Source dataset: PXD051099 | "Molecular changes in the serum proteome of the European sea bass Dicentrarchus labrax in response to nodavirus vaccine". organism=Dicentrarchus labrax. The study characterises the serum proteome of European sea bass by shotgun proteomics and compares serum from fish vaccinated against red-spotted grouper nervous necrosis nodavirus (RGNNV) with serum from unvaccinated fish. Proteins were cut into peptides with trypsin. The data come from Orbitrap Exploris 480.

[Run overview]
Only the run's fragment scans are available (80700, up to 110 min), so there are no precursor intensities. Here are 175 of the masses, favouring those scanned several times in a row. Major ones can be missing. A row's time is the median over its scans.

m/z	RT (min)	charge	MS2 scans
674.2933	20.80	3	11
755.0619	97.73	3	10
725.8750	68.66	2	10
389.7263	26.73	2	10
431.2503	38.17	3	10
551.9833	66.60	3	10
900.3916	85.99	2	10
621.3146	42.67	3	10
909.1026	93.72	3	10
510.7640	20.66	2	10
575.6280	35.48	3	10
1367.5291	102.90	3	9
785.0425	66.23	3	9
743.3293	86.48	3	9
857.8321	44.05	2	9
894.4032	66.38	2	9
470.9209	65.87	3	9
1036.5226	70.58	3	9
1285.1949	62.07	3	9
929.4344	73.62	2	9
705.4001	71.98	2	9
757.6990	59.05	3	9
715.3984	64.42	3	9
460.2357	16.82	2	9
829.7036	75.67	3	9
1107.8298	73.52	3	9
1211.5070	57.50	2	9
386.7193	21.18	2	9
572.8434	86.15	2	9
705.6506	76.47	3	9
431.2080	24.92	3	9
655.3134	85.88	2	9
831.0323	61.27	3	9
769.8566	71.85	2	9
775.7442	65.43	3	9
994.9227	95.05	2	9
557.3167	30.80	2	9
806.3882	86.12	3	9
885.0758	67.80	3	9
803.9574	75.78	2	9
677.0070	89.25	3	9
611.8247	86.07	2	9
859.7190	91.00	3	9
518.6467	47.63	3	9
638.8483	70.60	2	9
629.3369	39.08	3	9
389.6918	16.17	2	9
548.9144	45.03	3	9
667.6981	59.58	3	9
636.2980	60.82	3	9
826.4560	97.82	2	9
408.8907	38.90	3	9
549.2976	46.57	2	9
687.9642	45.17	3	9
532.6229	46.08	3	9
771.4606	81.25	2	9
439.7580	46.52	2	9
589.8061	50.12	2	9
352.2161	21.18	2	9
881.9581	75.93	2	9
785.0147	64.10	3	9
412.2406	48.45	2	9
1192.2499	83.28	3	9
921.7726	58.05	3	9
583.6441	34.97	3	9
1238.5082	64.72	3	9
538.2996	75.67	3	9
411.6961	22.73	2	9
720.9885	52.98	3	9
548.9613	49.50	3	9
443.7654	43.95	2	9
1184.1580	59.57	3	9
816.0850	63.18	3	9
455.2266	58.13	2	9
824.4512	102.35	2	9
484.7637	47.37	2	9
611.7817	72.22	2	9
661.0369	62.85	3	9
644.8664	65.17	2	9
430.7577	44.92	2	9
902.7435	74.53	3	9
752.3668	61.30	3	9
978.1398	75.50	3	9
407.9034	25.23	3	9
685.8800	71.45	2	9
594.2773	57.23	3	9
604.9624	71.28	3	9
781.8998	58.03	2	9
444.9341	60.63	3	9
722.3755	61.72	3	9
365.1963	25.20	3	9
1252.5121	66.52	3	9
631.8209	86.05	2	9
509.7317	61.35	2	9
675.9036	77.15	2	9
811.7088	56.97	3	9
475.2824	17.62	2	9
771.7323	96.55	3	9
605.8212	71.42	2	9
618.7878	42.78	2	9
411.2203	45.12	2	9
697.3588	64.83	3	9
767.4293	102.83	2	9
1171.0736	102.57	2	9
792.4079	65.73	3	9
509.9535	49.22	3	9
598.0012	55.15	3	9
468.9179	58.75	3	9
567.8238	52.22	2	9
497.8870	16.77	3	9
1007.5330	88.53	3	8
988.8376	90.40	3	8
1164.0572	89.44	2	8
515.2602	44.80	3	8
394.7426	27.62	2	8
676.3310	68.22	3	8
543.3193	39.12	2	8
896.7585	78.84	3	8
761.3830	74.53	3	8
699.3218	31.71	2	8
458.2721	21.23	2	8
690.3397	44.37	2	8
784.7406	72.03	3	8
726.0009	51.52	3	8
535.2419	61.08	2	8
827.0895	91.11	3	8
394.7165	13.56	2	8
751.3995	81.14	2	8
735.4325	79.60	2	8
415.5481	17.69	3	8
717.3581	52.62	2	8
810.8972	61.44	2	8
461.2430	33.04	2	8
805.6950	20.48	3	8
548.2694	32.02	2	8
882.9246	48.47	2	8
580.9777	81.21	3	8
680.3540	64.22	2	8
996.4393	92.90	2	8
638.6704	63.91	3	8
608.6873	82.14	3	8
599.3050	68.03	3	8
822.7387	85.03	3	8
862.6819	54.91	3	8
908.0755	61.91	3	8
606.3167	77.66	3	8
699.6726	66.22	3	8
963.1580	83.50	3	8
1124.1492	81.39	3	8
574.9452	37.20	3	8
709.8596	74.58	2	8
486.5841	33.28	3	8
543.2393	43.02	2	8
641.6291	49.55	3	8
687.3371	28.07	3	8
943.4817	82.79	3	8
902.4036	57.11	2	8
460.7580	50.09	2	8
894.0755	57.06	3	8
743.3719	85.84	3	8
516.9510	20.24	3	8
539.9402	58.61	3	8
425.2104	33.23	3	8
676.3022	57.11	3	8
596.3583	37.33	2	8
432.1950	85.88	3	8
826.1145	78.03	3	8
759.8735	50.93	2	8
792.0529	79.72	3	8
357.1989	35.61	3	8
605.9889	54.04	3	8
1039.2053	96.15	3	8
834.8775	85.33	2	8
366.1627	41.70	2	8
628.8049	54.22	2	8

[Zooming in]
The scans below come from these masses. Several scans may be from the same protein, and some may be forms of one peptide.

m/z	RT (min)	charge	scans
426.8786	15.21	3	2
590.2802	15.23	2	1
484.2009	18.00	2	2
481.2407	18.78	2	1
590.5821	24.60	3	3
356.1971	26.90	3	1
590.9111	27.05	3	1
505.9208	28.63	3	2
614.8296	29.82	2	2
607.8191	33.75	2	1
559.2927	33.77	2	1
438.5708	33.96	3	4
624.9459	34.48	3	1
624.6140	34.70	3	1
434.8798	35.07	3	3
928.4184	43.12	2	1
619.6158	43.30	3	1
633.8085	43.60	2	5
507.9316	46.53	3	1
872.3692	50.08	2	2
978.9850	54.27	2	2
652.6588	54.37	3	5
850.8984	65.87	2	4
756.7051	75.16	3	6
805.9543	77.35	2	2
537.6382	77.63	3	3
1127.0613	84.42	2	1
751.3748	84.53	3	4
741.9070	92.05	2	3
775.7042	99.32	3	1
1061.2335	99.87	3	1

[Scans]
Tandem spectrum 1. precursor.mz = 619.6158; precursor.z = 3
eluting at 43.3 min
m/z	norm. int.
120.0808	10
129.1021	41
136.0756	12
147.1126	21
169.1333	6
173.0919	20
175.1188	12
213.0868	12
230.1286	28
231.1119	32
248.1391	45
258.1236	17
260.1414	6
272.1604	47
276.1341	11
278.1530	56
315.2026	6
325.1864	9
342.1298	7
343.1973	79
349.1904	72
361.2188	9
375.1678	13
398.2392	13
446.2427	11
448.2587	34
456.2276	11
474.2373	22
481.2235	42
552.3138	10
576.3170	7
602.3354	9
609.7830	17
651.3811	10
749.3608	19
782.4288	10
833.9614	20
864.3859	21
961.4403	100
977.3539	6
Shortlist:
- KDAC(cam)EGDSGGPMVTLYR selected as M+1 [good]
Matched peaks:
mz,ion
136.0756,imm(Y)
175.1188,y1
552.3138,y4
651.3811,y5
782.4288,y6
864.3859,y16^2+
977.3539,b10

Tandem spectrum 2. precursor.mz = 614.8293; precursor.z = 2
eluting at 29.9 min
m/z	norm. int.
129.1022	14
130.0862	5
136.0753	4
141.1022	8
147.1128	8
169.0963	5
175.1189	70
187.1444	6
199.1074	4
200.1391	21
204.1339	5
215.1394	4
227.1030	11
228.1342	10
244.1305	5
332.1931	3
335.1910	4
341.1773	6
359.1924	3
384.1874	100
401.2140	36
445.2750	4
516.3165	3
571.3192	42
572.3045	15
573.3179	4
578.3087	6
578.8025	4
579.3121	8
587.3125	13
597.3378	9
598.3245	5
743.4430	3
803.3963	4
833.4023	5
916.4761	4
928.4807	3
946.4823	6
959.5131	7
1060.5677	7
Shortlist:
- APTSENLALQGK [tentative]
Matched peaks:
mz,ion
129.1022,y1-18
130.0862,y1-17
141.1022,a2
147.1128,y1
169.0963,b2
204.1339,y2
332.1931,y3
445.2750,y4
516.3165,y5
579.3121,y11^2+
743.4430,y7
959.5131,y9
1060.5677,y10

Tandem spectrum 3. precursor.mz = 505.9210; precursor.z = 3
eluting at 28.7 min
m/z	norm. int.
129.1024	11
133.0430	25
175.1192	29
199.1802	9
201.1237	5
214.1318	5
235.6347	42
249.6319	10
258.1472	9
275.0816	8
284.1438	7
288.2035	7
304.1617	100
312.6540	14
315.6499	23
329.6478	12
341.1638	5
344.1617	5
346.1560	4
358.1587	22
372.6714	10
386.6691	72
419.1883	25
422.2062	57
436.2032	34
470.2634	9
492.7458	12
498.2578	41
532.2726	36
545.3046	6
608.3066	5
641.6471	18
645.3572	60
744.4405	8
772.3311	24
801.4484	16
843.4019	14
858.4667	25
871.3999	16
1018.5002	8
Shortlist:
- GRFHC(cam)GGVLIDER [firm]
Matched peaks:
mz,ion
133.0430,imm(C(cam))
175.1192,y1
214.1318,b2
249.6319,b4^2+
275.0816,int. C(cam)GG
304.1617,y2
329.6478,b5^2+
358.1587,b6^2+
386.6691,b7^2+
419.1883,y3
436.2032,b8^2+
470.2634,a4
492.7458,b9^2+
498.2578,b4
532.2726,y4
645.3572,y5
772.3311,b7
801.4484,y7
843.4019,a8
858.4667,y8
871.3999,b8
1018.5002,y9

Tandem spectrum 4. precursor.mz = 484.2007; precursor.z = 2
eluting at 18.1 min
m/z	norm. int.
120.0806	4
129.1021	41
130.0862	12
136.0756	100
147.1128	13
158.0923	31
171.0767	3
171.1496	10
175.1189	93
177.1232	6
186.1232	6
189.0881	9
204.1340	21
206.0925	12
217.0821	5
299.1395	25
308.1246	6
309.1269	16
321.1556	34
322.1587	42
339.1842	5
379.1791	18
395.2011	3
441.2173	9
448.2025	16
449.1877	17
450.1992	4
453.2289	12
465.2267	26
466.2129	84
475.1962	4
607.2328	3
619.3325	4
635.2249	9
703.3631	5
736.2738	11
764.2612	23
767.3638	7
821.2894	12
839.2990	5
Shortlist:
- C(pyrocam)DRGYEGK [speculative]
Matched peaks:
mz,ion
129.1021,y1-18
130.0862,y1-17
136.0756,imm(Y)
147.1128,y1
186.1232,y2-18
204.1340,y2
475.1962,p-18^2+
607.2328,a5
635.2249,b5
736.2738,a6
764.2612,b6
821.2894,b7

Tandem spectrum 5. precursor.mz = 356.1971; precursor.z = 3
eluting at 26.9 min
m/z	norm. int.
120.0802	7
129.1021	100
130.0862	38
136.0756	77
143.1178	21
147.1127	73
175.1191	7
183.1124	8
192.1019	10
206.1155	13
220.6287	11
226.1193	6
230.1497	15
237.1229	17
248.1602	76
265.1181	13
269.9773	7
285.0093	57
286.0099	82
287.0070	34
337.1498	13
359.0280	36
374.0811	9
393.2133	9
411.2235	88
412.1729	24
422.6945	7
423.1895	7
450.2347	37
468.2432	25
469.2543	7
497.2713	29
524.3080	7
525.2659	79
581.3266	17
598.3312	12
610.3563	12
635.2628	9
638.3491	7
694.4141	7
Shortlist:
- EDKLGIYTK [firm]
Matched peaks:
mz,ion
129.1021,y1-18
130.0862,y1-17
136.0756,imm(Y)
147.1127,y1
206.1155,y3^2+
230.1497,y2-18
237.1229,int. YT-28
248.1602,y2
265.1181,int. YT
393.2133,y3-18
411.2235,y3
468.2432,b4-18
524.3080,y4
525.2659,b5-18
581.3266,y5
638.3491,b6-18
694.4141,y6

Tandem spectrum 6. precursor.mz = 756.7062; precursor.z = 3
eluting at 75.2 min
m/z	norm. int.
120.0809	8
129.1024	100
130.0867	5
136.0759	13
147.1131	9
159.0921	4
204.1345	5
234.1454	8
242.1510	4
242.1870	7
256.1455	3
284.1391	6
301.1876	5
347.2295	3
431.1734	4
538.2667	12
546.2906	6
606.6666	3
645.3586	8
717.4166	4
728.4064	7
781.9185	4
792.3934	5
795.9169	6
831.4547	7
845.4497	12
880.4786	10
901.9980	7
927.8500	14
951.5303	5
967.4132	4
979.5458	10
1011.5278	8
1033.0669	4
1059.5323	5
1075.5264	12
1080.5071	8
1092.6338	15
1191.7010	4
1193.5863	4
Shortlist:
- SSYTKPMDGLLPWM(ox)VGGEVGK [good]
Matched peaks:
mz,ion
129.1024,y1-18
130.0867,y1-17
136.0759,imm(Y)
147.1131,y1
159.0921,imm(W)
204.1345,y2
284.1391,b5^2+
431.1734,int. PWM(ox)
538.2667,y10^2+
546.2906,y6
645.3586,y7
792.3934,y8
967.4132,b9
1011.5278,y10-64
1075.5264,y10
1080.5071,b10
1193.5863,b11

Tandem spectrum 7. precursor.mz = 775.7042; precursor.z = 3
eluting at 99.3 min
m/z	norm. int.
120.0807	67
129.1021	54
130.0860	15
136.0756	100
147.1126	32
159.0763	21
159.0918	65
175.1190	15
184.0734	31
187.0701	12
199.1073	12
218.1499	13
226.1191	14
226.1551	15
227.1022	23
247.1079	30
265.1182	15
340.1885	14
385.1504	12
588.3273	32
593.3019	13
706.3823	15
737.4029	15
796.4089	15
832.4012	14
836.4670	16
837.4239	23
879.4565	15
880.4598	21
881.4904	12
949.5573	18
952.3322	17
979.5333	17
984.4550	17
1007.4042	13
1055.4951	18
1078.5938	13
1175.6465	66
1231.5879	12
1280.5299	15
Shortlist:
- DTWFLIGLVSWGEGC(cam)GREDK [tentative]
Matched peaks:
mz,ion
120.0807,imm(F)
129.1021,y1-18
130.0860,y1-17
147.1126,y1
159.0918,imm(W)
385.1504,b3-18
1007.4042,y9
1280.5299,y11

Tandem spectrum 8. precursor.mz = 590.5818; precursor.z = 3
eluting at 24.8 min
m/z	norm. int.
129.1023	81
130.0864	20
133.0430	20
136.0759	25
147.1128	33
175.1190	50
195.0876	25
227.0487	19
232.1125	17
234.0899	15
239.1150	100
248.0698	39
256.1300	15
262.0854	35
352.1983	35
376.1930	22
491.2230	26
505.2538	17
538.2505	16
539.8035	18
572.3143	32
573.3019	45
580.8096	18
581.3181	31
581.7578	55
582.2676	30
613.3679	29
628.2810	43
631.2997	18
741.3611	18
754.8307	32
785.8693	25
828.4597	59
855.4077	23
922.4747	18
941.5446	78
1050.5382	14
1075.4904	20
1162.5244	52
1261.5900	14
Shortlist:
- TC(cam)SC(cam)VSGYNLHDNSR [firm]
Matched peaks:
mz,ion
133.0430,imm(C(cam))
136.0759,imm(Y)
175.1190,y1
234.0899,a2
262.0854,b2
376.1930,y3
491.2230,y4
538.2505,y9^2+
628.2810,y5
631.2997,y11^2+
741.3611,y6
754.8307,y13^2+
855.4077,y7
1075.4904,y9
1162.5244,y10
1261.5900,y11
Probably co-isolated: THITNPAQGLK, 2+, precursor 590.33. Ions: y1 147.1128, b2 239.1150, b3 352.1983, y6 613.3679, y8 828.4597, y9 941.5446

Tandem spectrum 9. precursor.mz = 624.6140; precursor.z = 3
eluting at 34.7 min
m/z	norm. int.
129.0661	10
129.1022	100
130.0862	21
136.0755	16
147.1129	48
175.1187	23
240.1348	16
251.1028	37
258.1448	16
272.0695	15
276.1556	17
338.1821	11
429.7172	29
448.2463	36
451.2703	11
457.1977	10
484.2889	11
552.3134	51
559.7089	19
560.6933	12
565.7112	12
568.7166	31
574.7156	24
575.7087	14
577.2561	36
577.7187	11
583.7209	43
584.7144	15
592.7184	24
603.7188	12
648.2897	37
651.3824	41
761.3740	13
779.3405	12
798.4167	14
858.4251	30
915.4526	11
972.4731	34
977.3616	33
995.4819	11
Shortlist:
- KDAC(cam)EGDSGGPM(ox)VTLYR [firm]
Matched peaks:
mz,ion
136.0755,imm(Y)
175.1187,y1
338.1821,y2
451.2703,y3
552.3134,y4
651.3824,y5
779.3405,y14^2+
798.4167,y6
977.3616,b10

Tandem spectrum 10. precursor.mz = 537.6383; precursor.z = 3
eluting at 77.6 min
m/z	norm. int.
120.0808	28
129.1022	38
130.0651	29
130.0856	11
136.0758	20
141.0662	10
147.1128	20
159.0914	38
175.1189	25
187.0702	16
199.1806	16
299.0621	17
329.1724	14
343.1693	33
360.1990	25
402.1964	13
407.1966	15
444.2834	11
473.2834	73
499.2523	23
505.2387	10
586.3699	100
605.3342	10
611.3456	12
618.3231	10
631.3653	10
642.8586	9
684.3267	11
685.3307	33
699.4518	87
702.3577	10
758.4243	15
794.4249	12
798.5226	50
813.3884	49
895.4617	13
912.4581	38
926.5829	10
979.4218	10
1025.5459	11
Shortlist:
- KGESPWQVLLLNAR [firm]
Matched peaks:
mz,ion
159.0914,imm(W)
175.1189,y1
187.0702,int. GE
343.1693,b6^2+
360.1990,y3
402.1964,b4
407.1966,b7^2+
473.2834,y4
499.2523,b5
586.3699,y5
685.3307,b6
699.4518,y6
798.5226,y7
813.3884,b7
912.4581,b8
926.5829,y8
1025.5459,b9

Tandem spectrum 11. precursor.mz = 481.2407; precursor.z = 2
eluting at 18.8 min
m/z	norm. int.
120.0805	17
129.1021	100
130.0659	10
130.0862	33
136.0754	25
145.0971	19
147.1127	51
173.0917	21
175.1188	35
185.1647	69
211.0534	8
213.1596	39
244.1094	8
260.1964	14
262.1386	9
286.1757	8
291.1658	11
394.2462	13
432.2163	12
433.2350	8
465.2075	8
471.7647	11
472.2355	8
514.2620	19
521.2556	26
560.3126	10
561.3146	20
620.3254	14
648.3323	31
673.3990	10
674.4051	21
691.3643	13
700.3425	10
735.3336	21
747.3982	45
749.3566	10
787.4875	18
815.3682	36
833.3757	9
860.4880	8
Shortlist:
- VREEWDK [good]
Matched peaks:
mz,ion
129.1021,y1-18
130.0862,y1-17
147.1127,y1
262.1386,y2
472.2355,p-18^2+
514.2620,b4
700.3425,b5
815.3682,b6

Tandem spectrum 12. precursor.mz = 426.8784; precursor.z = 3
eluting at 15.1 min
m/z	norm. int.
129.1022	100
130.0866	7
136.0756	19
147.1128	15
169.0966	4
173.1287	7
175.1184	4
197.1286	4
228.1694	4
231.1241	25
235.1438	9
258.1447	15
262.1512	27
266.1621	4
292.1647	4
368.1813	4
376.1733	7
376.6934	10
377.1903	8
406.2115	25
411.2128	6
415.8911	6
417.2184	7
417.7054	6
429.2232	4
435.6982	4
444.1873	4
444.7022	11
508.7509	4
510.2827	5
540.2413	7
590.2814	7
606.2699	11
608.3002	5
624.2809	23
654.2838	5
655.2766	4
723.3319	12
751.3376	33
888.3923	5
Shortlist:
- VYKHPNYDSR [firm]
Matched peaks:
mz,ion
136.0756,imm(Y)
175.1184,y1
235.1438,a2
262.1512,y2
376.1733,y6^2+
429.2232,int. YKH
435.6982,y7-18^2+
444.7022,y7^2+
508.7509,y8^2+
510.2827,b4-18
540.2413,y4
590.2814,y9^2+
654.2838,y5
751.3376,y6
888.3923,y7

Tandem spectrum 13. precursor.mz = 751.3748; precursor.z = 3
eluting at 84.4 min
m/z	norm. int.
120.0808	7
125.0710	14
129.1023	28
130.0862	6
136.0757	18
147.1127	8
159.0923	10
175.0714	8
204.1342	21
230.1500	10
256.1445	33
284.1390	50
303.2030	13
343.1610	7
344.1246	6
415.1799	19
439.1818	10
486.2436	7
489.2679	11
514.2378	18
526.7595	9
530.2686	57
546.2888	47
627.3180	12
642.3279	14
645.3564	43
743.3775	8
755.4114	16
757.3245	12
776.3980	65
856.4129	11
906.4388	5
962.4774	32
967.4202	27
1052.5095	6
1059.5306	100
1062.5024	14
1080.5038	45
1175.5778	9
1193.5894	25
Compared with scan 6, this peptide measures about 15.99 Da lighter. Recurring here: scan 6's b5^2+, b9, b10, b11, y1, y2, y6 and y7. Shifted by that mass, divided by the ion's charge: scan 6's y8 to 776.3980, y10 to 1059.5306, y10^2+ to 530.2686.
Shortlist:
- SSYTKPMDGLLPWMVGGEVGK [firm]
Matched peaks:
mz,ion
129.1023,y1-18
130.0862,y1-17
136.0757,imm(Y)
147.1127,y1
159.0923,imm(W)
175.0714,b2
204.1342,y2
230.1500,int. TK
284.1390,b5^2+
303.2030,y3
343.1610,int. VGGE
415.1799,int. PWM
439.1818,b4
489.2679,y5
530.2686,y10^2+
546.2888,y6
627.3180,int. PMDGLL
645.3564,y7
776.3980,y8
962.4774,y9
967.4202,b9
1052.5095,a10
1059.5306,y10
1062.5024,b10-18
1080.5038,b10
1175.5778,b11-18
1193.5894,b11

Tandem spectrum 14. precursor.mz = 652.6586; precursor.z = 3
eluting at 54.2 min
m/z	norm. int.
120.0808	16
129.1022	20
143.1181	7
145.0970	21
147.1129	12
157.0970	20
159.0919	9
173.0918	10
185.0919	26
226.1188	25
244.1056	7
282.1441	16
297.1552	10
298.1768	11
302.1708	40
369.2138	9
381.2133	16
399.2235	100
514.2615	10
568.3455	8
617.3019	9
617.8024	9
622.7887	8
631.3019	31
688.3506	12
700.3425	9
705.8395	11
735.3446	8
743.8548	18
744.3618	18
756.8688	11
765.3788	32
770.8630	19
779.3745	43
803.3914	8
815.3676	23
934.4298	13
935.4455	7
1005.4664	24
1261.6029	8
Compared with scan 11, the neutral mass is about 994.49 Da heavier. The peaks in common include scan 11's b4, b5 and b6.
Shortlist:
- VREEWDKGNFPQAPPSV [good]
Matched peaks:
mz,ion
120.0808,b2-17^2+
157.0970,int. PS-28
159.0919,imm(W)
185.0919,int. PS
226.1188,int. PQ
282.1441,int. PPS
297.1552,int. PQA
302.1708,y3
381.2133,y4-18
399.2235,y4
514.2615,b4
622.7887,b10-17^2+
631.3019,b10^2+
700.3425,b5
735.3446,b12-17^2+
743.8548,b12^2+
744.3618,b12^2+ 13C
770.8630,b13-17^2+
779.3745,b13^2+
815.3676,b6
1261.6029,b10

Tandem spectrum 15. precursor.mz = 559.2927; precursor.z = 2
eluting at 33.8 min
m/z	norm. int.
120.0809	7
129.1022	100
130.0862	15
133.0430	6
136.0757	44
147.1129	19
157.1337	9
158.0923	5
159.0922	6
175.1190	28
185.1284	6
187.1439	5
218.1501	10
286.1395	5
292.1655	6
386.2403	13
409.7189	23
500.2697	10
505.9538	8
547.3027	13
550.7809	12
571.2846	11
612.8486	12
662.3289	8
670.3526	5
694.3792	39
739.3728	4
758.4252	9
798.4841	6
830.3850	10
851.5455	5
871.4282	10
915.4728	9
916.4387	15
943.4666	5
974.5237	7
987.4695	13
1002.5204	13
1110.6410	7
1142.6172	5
Shortlist:
- LADRDVC(cam)IR [firm]
Matched peaks:
mz,ion
133.0430,imm(C(cam))
157.1337,a2
158.0923,y1-17
175.1190,y1
185.1284,b2
409.7189,y6^2+
547.3027,y4
550.7809,p-17^2+
571.2846,b5
662.3289,y5
670.3526,b6
830.3850,b7
915.4728,a8
916.4387,y7-17
943.4666,b8
987.4695,y8-17

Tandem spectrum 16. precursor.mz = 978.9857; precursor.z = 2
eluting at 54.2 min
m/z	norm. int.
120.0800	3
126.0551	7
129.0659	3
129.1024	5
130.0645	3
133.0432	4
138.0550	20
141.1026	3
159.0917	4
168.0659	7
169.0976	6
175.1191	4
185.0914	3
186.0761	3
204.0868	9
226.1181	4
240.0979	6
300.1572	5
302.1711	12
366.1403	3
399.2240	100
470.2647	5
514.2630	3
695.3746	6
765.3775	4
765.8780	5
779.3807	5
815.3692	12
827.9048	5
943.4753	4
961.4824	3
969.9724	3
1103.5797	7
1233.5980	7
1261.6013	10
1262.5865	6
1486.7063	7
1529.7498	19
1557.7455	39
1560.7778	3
Shortlist:
- VREEWDKGNFPQAPPSV selected as M+1 [good]
Matched peaks:
mz,ion
120.0800,imm(F)
141.1026,int. AP-28
159.0917,imm(W)
169.0976,int. AP
185.0914,int. PS
226.1181,int. PQ
302.1711,y3
399.2240,y4
470.2647,y5
514.2630,b4
695.3746,y7
779.3807,b13^2+
815.3692,b6
827.9048,b14^2+
943.4753,b7
969.9724,p-17^2+
1233.5980,a10
1261.6013,b10
1486.7063,b12
1529.7498,a13
1557.7455,b13

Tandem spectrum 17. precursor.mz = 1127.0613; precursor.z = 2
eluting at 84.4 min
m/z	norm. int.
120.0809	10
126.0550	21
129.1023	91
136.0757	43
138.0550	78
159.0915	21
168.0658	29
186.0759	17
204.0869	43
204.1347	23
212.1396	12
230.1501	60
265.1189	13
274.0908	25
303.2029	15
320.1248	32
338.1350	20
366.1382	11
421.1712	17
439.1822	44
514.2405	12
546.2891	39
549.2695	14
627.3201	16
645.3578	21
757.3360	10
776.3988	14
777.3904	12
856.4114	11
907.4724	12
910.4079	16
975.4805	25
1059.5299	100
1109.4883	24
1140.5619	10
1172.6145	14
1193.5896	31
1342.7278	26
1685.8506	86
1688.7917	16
Shortlist:
- SSYTKPMDGLLPWMVGGEVGK selected as M+1 [firm]
Matched peaks:
mz,ion
129.1023,y1-18
136.0757,imm(Y)
159.0915,imm(W)
204.1347,y2
212.1396,int. TK-18
230.1501,int. TK
265.1189,int. YT
303.2029,y3
320.1248,b3-18
338.1350,b3
421.1712,b4-18
439.1822,b4
546.2891,y6
549.2695,b5-18
627.3201,int. PMDGLL
645.3578,y7
776.3988,y8
907.4724,y17^2+
910.4079,b8
1059.5299,y10
1172.6145,y11
1193.5896,b11
1342.7278,y13
1685.8506,y16

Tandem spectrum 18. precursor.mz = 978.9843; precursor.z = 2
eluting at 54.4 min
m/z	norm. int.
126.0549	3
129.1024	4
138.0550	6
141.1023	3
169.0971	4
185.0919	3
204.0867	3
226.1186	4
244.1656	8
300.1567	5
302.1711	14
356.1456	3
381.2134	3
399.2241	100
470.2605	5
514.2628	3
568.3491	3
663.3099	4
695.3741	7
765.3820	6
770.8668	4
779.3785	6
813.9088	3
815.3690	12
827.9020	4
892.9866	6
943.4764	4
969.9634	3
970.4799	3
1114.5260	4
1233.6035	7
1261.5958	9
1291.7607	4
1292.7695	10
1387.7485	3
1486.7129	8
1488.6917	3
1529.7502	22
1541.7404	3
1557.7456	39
Shortlist:
- VREEWDKGNFPQAPPSV selected as M+1 [firm]
Matched peaks:
mz,ion
141.1023,int. AP-28
169.0971,int. AP
185.0919,int. PS
226.1186,int. PQ
302.1711,y3
381.2134,y4-18
399.2241,y4
470.2605,y5
514.2628,b4
695.3741,y7
770.8668,b13-17^2+
779.3785,b13^2+
815.3690,b6
827.9020,b14^2+
969.9634,p-17^2+
1114.5260,b9
1233.6035,a10
1261.5958,b10
1486.7129,b12
1529.7502,a13
1557.7456,b13

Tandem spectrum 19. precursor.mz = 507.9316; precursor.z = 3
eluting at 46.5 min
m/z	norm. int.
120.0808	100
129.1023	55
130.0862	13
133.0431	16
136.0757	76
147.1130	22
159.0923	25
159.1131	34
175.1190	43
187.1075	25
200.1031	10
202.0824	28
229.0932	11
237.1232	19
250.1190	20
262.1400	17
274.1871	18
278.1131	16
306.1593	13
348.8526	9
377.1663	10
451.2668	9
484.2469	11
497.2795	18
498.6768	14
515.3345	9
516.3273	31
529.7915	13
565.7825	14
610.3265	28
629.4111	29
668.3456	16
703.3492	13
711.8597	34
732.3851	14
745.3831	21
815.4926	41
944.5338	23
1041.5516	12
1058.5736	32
Shortlist:
- VSNYNEWINKVR [firm]
Matched peaks:
mz,ion
136.0757,imm(Y)
159.0923,imm(W)
159.1131,a2
175.1190,y1
187.1075,b2
202.0824,int. SN
250.1190,int. NY-28
274.1871,y2
278.1131,int. NY
516.3273,y4
529.7915,y8^2+
629.4111,y5
668.3456,y10^2+
703.3492,y11-17^2+
711.8597,y11^2+
815.4926,y6
944.5338,y7
1041.5516,y8-17
1058.5736,y8

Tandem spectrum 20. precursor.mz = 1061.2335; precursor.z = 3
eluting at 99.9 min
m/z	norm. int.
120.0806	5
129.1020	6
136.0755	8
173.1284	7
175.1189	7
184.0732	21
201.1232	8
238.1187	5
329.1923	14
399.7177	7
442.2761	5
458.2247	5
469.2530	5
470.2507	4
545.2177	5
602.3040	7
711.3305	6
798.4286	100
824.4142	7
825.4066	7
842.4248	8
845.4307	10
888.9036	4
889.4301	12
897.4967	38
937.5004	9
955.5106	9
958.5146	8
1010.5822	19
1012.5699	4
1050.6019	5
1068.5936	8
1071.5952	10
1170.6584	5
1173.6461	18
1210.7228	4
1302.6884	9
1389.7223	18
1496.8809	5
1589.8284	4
Shortlist:
- TVDNDIALLLLENPASLSEYIVPVC(cam)LPGR [firm]
Matched peaks:
mz,ion
136.0755,imm(Y)
173.1284,a2
175.1189,y1
201.1232,b2
329.1923,y3
399.7177,y7^2+
442.2761,y4
545.2177,b5
602.3040,y5
711.3305,b7-18
798.4286,y7
824.4142,b8-18
825.4066,b8-17
842.4248,b8
897.4967,y8
937.5004,b9-18
955.5106,b9
1010.5822,y9
1068.5936,b10
1173.6461,y10
1302.6884,y11
1389.7223,y12
1589.8284,y14

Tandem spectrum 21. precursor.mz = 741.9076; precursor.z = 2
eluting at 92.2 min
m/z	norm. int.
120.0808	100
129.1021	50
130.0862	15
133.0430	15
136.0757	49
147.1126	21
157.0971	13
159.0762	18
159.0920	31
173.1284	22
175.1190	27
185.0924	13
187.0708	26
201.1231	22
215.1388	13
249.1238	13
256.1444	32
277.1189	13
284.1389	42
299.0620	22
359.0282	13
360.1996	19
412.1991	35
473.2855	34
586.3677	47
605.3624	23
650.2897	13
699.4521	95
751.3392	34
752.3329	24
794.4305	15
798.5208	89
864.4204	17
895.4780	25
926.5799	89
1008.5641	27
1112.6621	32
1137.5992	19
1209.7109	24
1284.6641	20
Compared with scan 10, this peptide measures about 128.09 Da lighter. Shared peaks include that scan's y1, y3, y4, y5, y6, y7 and y8.
Shortlist:
- GESPWQVLLLNAR [firm]
Matched peaks:
mz,ion
157.0971,int. SP-28
159.0762,a2
159.0920,imm(W)
175.1190,y1
185.0924,int. SP
187.0708,b2
256.1444,int. PW-28
284.1389,int. PW
360.1996,y3
412.1991,int. PWQ
473.2855,y4
586.3677,y5
605.3624,y10^2+
699.4521,y6
798.5208,y7
926.5799,y8
1112.6621,y9
1209.7109,y10
Probably co-isolated: VTFELTYEELLK, 2+, precursor 742.90. Ions: y1 147.1126, b2 201.1231, y6 794.4305, y7 895.4780, y8 1008.5641, y9 1137.5992

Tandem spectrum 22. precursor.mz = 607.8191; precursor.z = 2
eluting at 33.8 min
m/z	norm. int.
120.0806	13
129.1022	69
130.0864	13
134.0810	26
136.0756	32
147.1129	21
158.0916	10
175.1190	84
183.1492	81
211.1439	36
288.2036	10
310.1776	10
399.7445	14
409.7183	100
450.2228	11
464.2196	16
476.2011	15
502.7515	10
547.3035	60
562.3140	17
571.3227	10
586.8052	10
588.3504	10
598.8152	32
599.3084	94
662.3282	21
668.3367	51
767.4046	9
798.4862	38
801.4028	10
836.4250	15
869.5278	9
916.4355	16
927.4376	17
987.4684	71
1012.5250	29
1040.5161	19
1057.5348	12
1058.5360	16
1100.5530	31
Against scan 15, the neutral mass is about 97.05 Da heavier. The peaks in common include scan 15's y1, y4, y5 and y6^2+. Moved by the same mass: that scan's b5 to 668.3367 (b6 here), b6 to 767.4046 (b7 here), b7 to 927.4376 (b8 here), b8 to 1040.5161 (b9 here).
Shortlist:
- PLADRDVC(cam)IR [firm]
Matched peaks:
mz,ion
158.0916,y1-17
175.1190,y1
183.1492,a2
211.1439,b2
288.2036,y2
409.7183,y6^2+
464.2196,b8^2+
502.7515,y8^2+
547.3035,y4
598.8152,p-18^2+
599.3084,p-17^2+
662.3282,y5
668.3367,b6
767.4046,b7
801.4028,y6-17
916.4355,y7-17
927.4376,b8
987.4684,y8-17
1012.5250,a9
1040.5161,b9
1100.5530,y9-17

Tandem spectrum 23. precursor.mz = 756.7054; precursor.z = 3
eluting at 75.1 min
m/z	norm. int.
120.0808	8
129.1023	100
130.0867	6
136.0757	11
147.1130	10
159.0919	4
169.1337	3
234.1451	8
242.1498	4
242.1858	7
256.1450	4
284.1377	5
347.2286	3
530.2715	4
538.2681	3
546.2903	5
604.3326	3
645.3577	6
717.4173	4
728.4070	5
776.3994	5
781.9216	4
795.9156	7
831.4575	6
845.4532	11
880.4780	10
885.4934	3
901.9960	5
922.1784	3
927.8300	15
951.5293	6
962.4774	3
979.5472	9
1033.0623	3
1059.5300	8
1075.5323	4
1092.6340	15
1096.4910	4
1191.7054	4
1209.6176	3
The same precursor as scan 6 and at about the same time. A modification may sit on another residue here, which would move the fragments between the two sites. Shared peaks include that scan's y1, y6 and y7.
Shortlist:
- SSYTKPM(ox)DGLLPWMVGGEVGK [good]
Matched peaks:
mz,ion
129.1023,y1-18
130.0867,y1-17
136.0757,imm(Y)
147.1130,y1
159.0919,imm(W)
530.2715,y10^2+
546.2903,y6
645.3577,y7
776.3994,y8
962.4774,y9
1059.5300,y10
1096.4910,b10

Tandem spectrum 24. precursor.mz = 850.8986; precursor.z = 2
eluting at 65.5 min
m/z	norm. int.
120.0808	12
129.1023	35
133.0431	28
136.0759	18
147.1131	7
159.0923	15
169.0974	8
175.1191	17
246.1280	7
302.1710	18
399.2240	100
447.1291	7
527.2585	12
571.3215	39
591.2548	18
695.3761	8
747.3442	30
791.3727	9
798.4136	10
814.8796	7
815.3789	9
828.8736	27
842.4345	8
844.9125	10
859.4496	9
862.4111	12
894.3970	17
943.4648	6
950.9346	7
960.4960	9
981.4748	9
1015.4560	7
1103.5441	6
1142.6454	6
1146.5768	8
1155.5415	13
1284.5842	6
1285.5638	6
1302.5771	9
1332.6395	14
Shortlist:
- EEWDKGNFPQAPPSV [good]
Matched peaks:
mz,ion
120.0808,imm(F)
159.0923,imm(W)
302.1710,y3
399.2240,y4
695.3761,y7
842.4345,y8
1302.5771,b11

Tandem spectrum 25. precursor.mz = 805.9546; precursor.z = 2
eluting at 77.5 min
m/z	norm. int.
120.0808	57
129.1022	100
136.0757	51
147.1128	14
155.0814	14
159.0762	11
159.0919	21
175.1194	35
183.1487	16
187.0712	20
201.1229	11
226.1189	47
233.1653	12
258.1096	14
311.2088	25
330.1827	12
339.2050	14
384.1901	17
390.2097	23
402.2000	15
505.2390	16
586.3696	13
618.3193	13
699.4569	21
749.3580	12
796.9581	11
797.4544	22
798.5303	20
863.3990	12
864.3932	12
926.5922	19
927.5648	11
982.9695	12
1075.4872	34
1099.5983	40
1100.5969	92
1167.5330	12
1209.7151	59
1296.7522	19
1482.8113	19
Same neutral mass as scan 10, at another charge and at about the same time. Shared peaks include that scan's b4, y1, y5, y6, y7 and y8.
Shortlist:
- KGESPWQVLLLNAR [firm]
Matched peaks:
mz,ion
159.0919,imm(W)
175.1194,y1
384.1901,b4-18
402.2000,b4
586.3696,y5
699.4569,y6
796.9581,p-18^2+
797.4544,p-17^2+
798.5303,y7
926.5922,y8
1209.7151,y10
1296.7522,y11
1482.8113,y13

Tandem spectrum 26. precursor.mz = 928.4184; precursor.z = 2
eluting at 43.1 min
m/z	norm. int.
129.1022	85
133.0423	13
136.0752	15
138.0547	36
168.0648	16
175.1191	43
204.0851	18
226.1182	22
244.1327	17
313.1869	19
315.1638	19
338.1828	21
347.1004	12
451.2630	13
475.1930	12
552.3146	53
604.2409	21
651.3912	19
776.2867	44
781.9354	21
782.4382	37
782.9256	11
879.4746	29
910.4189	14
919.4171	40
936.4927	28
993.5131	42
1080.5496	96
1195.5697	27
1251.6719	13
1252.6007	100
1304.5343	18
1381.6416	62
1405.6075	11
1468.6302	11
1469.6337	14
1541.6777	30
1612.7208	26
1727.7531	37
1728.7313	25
Against scan 9, this peptide measures about 16.00 Da lighter. Recurring here: scan 9's y1, y2, y3, y4 and y5.
Shortlist:
- KDAC(cam)EGDSGGPMVTLYR [firm]
Matched peaks:
mz,ion
133.0423,imm(C(cam))
136.0752,imm(Y)
175.1191,y1
226.1182,b2-18
244.1327,b2
315.1638,b3
338.1828,y2
347.1004,int. DAC(cam)
451.2630,y3
475.1930,b4
552.3146,y4
604.2409,b5
651.3912,y5
776.2867,b7
782.4382,y6
879.4746,y7
919.4171,p-18^2+
936.4927,y8
993.5131,y9
1080.5496,y10
1195.5697,y11
1252.6007,y12
1304.5343,b13
1381.6416,y13
1541.6777,y14
1612.7208,y15
1727.7531,y16

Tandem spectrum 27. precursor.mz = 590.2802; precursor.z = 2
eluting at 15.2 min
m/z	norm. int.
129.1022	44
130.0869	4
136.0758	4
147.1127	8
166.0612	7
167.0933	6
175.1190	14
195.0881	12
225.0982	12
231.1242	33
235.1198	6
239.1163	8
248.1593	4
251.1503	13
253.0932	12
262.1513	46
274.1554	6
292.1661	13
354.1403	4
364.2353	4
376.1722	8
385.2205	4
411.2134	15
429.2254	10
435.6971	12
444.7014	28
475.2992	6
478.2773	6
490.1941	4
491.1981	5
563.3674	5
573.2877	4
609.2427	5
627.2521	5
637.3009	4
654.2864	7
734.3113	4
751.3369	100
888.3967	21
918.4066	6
Compared with scan 12, this peptide measures about 99.07 Da lighter. The peaks in common include scan 12's y1, y2, y5, y6, y6^2+, y7 and y7^2+.
Shortlist:
- YKHPNYDSR [firm]
Matched peaks:
mz,ion
136.0758,imm(Y)
175.1190,y1
235.1198,int. HP
262.1513,y2
274.1554,b2-18
292.1661,b2
376.1722,y6^2+
411.2134,b3-18
429.2254,b3
435.6971,y7-18^2+
444.7014,y7^2+
490.1941,int. PNYD
654.2864,y5
734.3113,y6-17
751.3369,y6
888.3967,y7
918.4066,b7

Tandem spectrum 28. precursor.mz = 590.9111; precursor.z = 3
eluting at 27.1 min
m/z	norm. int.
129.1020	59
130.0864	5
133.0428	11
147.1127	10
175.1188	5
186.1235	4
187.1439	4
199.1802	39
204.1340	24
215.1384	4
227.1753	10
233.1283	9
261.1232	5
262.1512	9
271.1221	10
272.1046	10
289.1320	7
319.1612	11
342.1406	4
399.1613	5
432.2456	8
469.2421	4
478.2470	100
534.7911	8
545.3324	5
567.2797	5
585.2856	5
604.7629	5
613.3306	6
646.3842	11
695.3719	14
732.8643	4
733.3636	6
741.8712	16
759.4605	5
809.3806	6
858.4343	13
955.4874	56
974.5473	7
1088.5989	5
Shortlist: no reliable match

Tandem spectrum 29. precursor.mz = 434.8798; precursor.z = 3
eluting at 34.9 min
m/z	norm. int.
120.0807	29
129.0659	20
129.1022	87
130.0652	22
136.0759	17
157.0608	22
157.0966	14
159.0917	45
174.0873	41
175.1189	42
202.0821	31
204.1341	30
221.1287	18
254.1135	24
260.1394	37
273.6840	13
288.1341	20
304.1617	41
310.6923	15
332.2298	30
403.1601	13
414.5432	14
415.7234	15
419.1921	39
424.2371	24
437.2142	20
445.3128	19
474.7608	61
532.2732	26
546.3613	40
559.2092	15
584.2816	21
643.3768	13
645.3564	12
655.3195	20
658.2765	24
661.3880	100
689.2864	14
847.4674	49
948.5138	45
Relative to scan 3, the neutral mass is about 213.12 Da lighter. Recurring here: scan 3's y1, y2, y3, y4 and y5. Moved by the same mass: scan 3's b7 to 559.2092 (b5 here), b8 to 658.2765 (b6 here).
Shortlist:
- FHC(cam)GGVLIDER [firm]
Matched peaks:
mz,ion
120.0807,imm(F)
175.1189,y1
304.1617,y2
419.1921,y3
532.2732,y4
559.2092,b5
645.3564,y5
658.2765,b6

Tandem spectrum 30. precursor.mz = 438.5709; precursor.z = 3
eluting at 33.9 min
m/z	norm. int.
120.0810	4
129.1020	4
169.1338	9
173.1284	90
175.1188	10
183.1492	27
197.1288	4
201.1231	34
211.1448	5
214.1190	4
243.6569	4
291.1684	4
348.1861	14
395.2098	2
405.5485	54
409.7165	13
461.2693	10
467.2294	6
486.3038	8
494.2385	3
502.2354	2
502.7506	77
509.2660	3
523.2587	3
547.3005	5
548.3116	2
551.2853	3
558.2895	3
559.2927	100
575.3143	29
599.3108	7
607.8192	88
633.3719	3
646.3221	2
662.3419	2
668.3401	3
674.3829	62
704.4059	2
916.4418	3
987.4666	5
Against scan 22, this peptide measures about 99.07 Da heavier. The peaks in common include scan 22's y1, y4, y6^2+ and y8^2+.
Shortlist:
- VPLADRDVC(cam)IR [firm]
Matched peaks:
mz,ion
169.1338,a2
175.1188,y1
183.1492,int. PL-28
197.1288,b2
211.1448,int. PL
405.5485,y10^3+
409.7165,y6^2+
467.2294,y7^2+
494.2385,y8-17^2+
502.7506,y8^2+
547.3005,y4
559.2927,y9^2+
599.3108,y10-17^2+
607.8192,y10^2+
668.3401,int. PLADRD
987.4666,y8-17

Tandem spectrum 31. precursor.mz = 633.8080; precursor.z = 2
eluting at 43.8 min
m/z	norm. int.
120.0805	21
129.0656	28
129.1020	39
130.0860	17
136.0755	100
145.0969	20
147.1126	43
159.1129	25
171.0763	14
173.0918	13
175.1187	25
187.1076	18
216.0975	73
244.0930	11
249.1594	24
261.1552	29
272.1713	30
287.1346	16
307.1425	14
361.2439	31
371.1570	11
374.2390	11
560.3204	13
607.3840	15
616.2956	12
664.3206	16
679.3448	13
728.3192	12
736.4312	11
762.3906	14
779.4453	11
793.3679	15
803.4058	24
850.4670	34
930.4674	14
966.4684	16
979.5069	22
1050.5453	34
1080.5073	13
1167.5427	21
Relative to scan 19, this peptide measures about 255.17 Da lighter. Recurring here: that scan's b2. Shifted by that mass: that scan's y4 to 261.1552 (y2 here), y5 to 374.2390 (y3 here), y6 to 560.3204 (y4 here), y8 to 803.4058 (y6 here).
Shortlist:
- VSNYNEWINK [firm]
Matched peaks:
mz,ion
129.1020,y1-18
130.0860,y1-17
136.0755,imm(Y)
147.1126,y1
159.1129,a2
187.1076,b2
261.1552,y2
374.2390,y3
560.3204,y4
803.4058,y6
966.4684,y7
1080.5073,y8
1167.5427,y9
Probably co-isolated: TNAENEFVTIK, 2+, precursor 633.32. Ions: b2 216.0975, b3 287.1346, y3 361.2439, y5 607.3840, y7 850.4670, y8 979.5069, y9 1050.5453

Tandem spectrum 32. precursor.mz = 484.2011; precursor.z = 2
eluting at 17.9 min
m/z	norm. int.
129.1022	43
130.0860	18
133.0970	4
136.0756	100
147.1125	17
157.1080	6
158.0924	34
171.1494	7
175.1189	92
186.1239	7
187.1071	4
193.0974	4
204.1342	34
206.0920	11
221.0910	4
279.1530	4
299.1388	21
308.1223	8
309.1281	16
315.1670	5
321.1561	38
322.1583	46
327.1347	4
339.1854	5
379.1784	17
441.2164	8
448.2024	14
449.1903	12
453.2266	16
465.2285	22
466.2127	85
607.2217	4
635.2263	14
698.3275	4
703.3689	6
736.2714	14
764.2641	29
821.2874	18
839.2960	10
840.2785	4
Shortlist:
- C(pyrocam)DRGYEGK [speculative]
Matched peaks:
mz,ion
129.1022,y1-18
130.0860,y1-17
136.0756,imm(Y)
147.1125,y1
186.1239,y2-18
187.1071,y2-17
204.1342,y2
315.1670,y3-18
635.2263,b5
736.2714,a6
764.2641,b6
821.2874,b7

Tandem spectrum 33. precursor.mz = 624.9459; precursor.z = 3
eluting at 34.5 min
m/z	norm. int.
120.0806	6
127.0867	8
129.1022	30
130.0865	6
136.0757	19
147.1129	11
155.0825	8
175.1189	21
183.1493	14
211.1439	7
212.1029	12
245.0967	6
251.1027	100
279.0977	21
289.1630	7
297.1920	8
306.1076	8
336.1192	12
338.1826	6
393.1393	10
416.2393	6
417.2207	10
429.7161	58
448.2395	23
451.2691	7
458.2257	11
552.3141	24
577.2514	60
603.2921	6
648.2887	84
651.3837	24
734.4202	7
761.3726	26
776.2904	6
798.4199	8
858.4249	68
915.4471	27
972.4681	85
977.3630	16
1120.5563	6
Shortlist:
- KDAC(cam)EGDSGGPM(ox)VTLYR selected as M+1 [firm]
Matched peaks:
mz,ion
136.0757,imm(Y)
175.1189,y1
338.1826,y2
416.2393,y7-64^2+
448.2395,y7^2+
451.2691,y3
552.3141,y4
651.3837,y5
734.4202,y6-64
776.2904,b7
798.4199,y6
977.3630,b10

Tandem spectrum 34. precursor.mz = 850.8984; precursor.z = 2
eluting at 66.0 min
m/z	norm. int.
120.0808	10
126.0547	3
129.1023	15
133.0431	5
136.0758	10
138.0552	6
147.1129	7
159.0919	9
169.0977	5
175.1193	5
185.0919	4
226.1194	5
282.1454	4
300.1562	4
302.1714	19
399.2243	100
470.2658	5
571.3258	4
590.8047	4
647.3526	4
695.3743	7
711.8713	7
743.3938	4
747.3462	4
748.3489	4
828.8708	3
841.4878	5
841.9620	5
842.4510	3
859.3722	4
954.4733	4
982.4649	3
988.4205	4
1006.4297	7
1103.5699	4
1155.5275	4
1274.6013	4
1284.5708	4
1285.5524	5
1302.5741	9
The same precursor as scan 24 and at about the same time. Shared peaks include that scan's b11, y3, y4, y7 and y8.
Shortlist:
- EEWDKGNFPQAPPSV [good]
Matched peaks:
mz,ion
120.0808,imm(F)
159.0919,imm(W)
169.0977,int. AP
185.0919,int. PS
226.1194,int. PQ
282.1454,int. PPS
302.1714,y3
399.2243,y4
470.2658,y5
695.3743,y7
842.4510,y8
859.3722,b7
988.4205,b8-18
1006.4297,b8
1284.5708,b11-18
1285.5524,b11-17
1302.5741,b11

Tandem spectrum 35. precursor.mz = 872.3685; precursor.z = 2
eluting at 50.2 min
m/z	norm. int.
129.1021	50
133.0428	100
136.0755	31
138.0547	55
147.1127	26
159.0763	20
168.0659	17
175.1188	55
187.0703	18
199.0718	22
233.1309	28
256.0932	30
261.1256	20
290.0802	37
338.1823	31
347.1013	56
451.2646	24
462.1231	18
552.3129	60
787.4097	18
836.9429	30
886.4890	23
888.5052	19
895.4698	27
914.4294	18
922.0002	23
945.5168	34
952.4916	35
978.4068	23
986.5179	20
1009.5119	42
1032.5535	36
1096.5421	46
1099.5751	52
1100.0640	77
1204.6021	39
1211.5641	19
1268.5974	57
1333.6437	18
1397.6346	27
Relative to scan 9, this peptide measures about 128.10 Da lighter. Shared peaks include scan 9's y1, y2, y3 and y4.
Shortlist:
- DAC(cam)EGDSGGPM(ox)VTLYR [firm]
Matched peaks:
mz,ion
133.0428,imm(C(cam))
136.0755,imm(Y)
159.0763,a2
175.1188,y1
187.0703,b2
338.1823,y2
347.1013,b3
451.2646,y3
552.3129,y4
895.4698,y7
945.5168,y9-64
952.4916,y8
1009.5119,y9
1096.5421,y10
1211.5641,y11
1268.5974,y12
1333.6437,y13-64
1397.6346,y13

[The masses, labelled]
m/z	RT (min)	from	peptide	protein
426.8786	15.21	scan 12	VYKHPNYDSR	proca
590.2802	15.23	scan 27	YKHPNYDSR	proca
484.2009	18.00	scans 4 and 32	C(pyrocam)DRGYEGK (only a guess)	proca, if the peptide is right
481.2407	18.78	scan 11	VREEWDK	proca
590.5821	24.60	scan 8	TC(cam)SC(cam)VSGYNLHDNSR	proca
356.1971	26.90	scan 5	EDKLGIYTK	proca
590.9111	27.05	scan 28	unassigned	-
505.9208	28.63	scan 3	GRFHC(cam)GGVLIDER	proca
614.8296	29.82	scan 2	APTSENLALQGK (only a guess)	-
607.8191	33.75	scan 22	PLADRDVC(cam)IR	proca
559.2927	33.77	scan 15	LADRDVC(cam)IR	proca
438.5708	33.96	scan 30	VPLADRDVC(cam)IR	proca
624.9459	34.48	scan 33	KDAC(cam)EGDSGGPM(ox)VTLYR selected as M+1	proca
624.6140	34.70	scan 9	KDAC(cam)EGDSGGPM(ox)VTLYR	proca
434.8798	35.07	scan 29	FHC(cam)GGVLIDER	proca
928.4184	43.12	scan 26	KDAC(cam)EGDSGGPMVTLYR	proca
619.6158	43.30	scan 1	KDAC(cam)EGDSGGPMVTLYR selected as M+1	proca
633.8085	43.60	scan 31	VSNYNEWINK	proca
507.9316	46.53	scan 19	VSNYNEWINKVR	proca
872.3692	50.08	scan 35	DAC(cam)EGDSGGPM(ox)VTLYR	proca
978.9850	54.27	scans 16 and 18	VREEWDKGNFPQAPPSV selected as M+1	proca
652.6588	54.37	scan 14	VREEWDKGNFPQAPPSV	proca
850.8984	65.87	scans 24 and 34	EEWDKGNFPQAPPSV	proca
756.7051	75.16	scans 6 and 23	SSYTKPMDGLLPWM(ox)VGGEVGK	proca
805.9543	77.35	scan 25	KGESPWQVLLLNAR	proca
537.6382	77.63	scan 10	KGESPWQVLLLNAR	proca
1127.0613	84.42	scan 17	SSYTKPMDGLLPWMVGGEVGK selected as M+1	proca
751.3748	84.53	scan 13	SSYTKPMDGLLPWMVGGEVGK	proca
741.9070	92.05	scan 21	GESPWQVLLLNAR	proca
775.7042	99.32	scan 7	DTWFLIGLVSWGEGC(cam)GREDK (uncertain)	proca, if the peptide is right
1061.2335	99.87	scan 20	TVDNDIALLLLENPASLSEYIVPVC(cam)LPGR	proca

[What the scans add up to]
- Scans 1, 3, 5, 6, 8, 9, 10, 11, 12, 13, 14, 15, 16, 17, 18, 19, 20, 21, 22, 23, 24, 25, 26, 27, 29, 30, 31, 33, 34 and 35: 20 peptides of Vitamin K-dependent protein C (proca, A0A8P4KGN8). These scans cover residues 149-163, 181-228, 267-305, 343-353, 373-389 and 407-442 of its 442 residues. Scans 4, 7 and 32 may belong here too.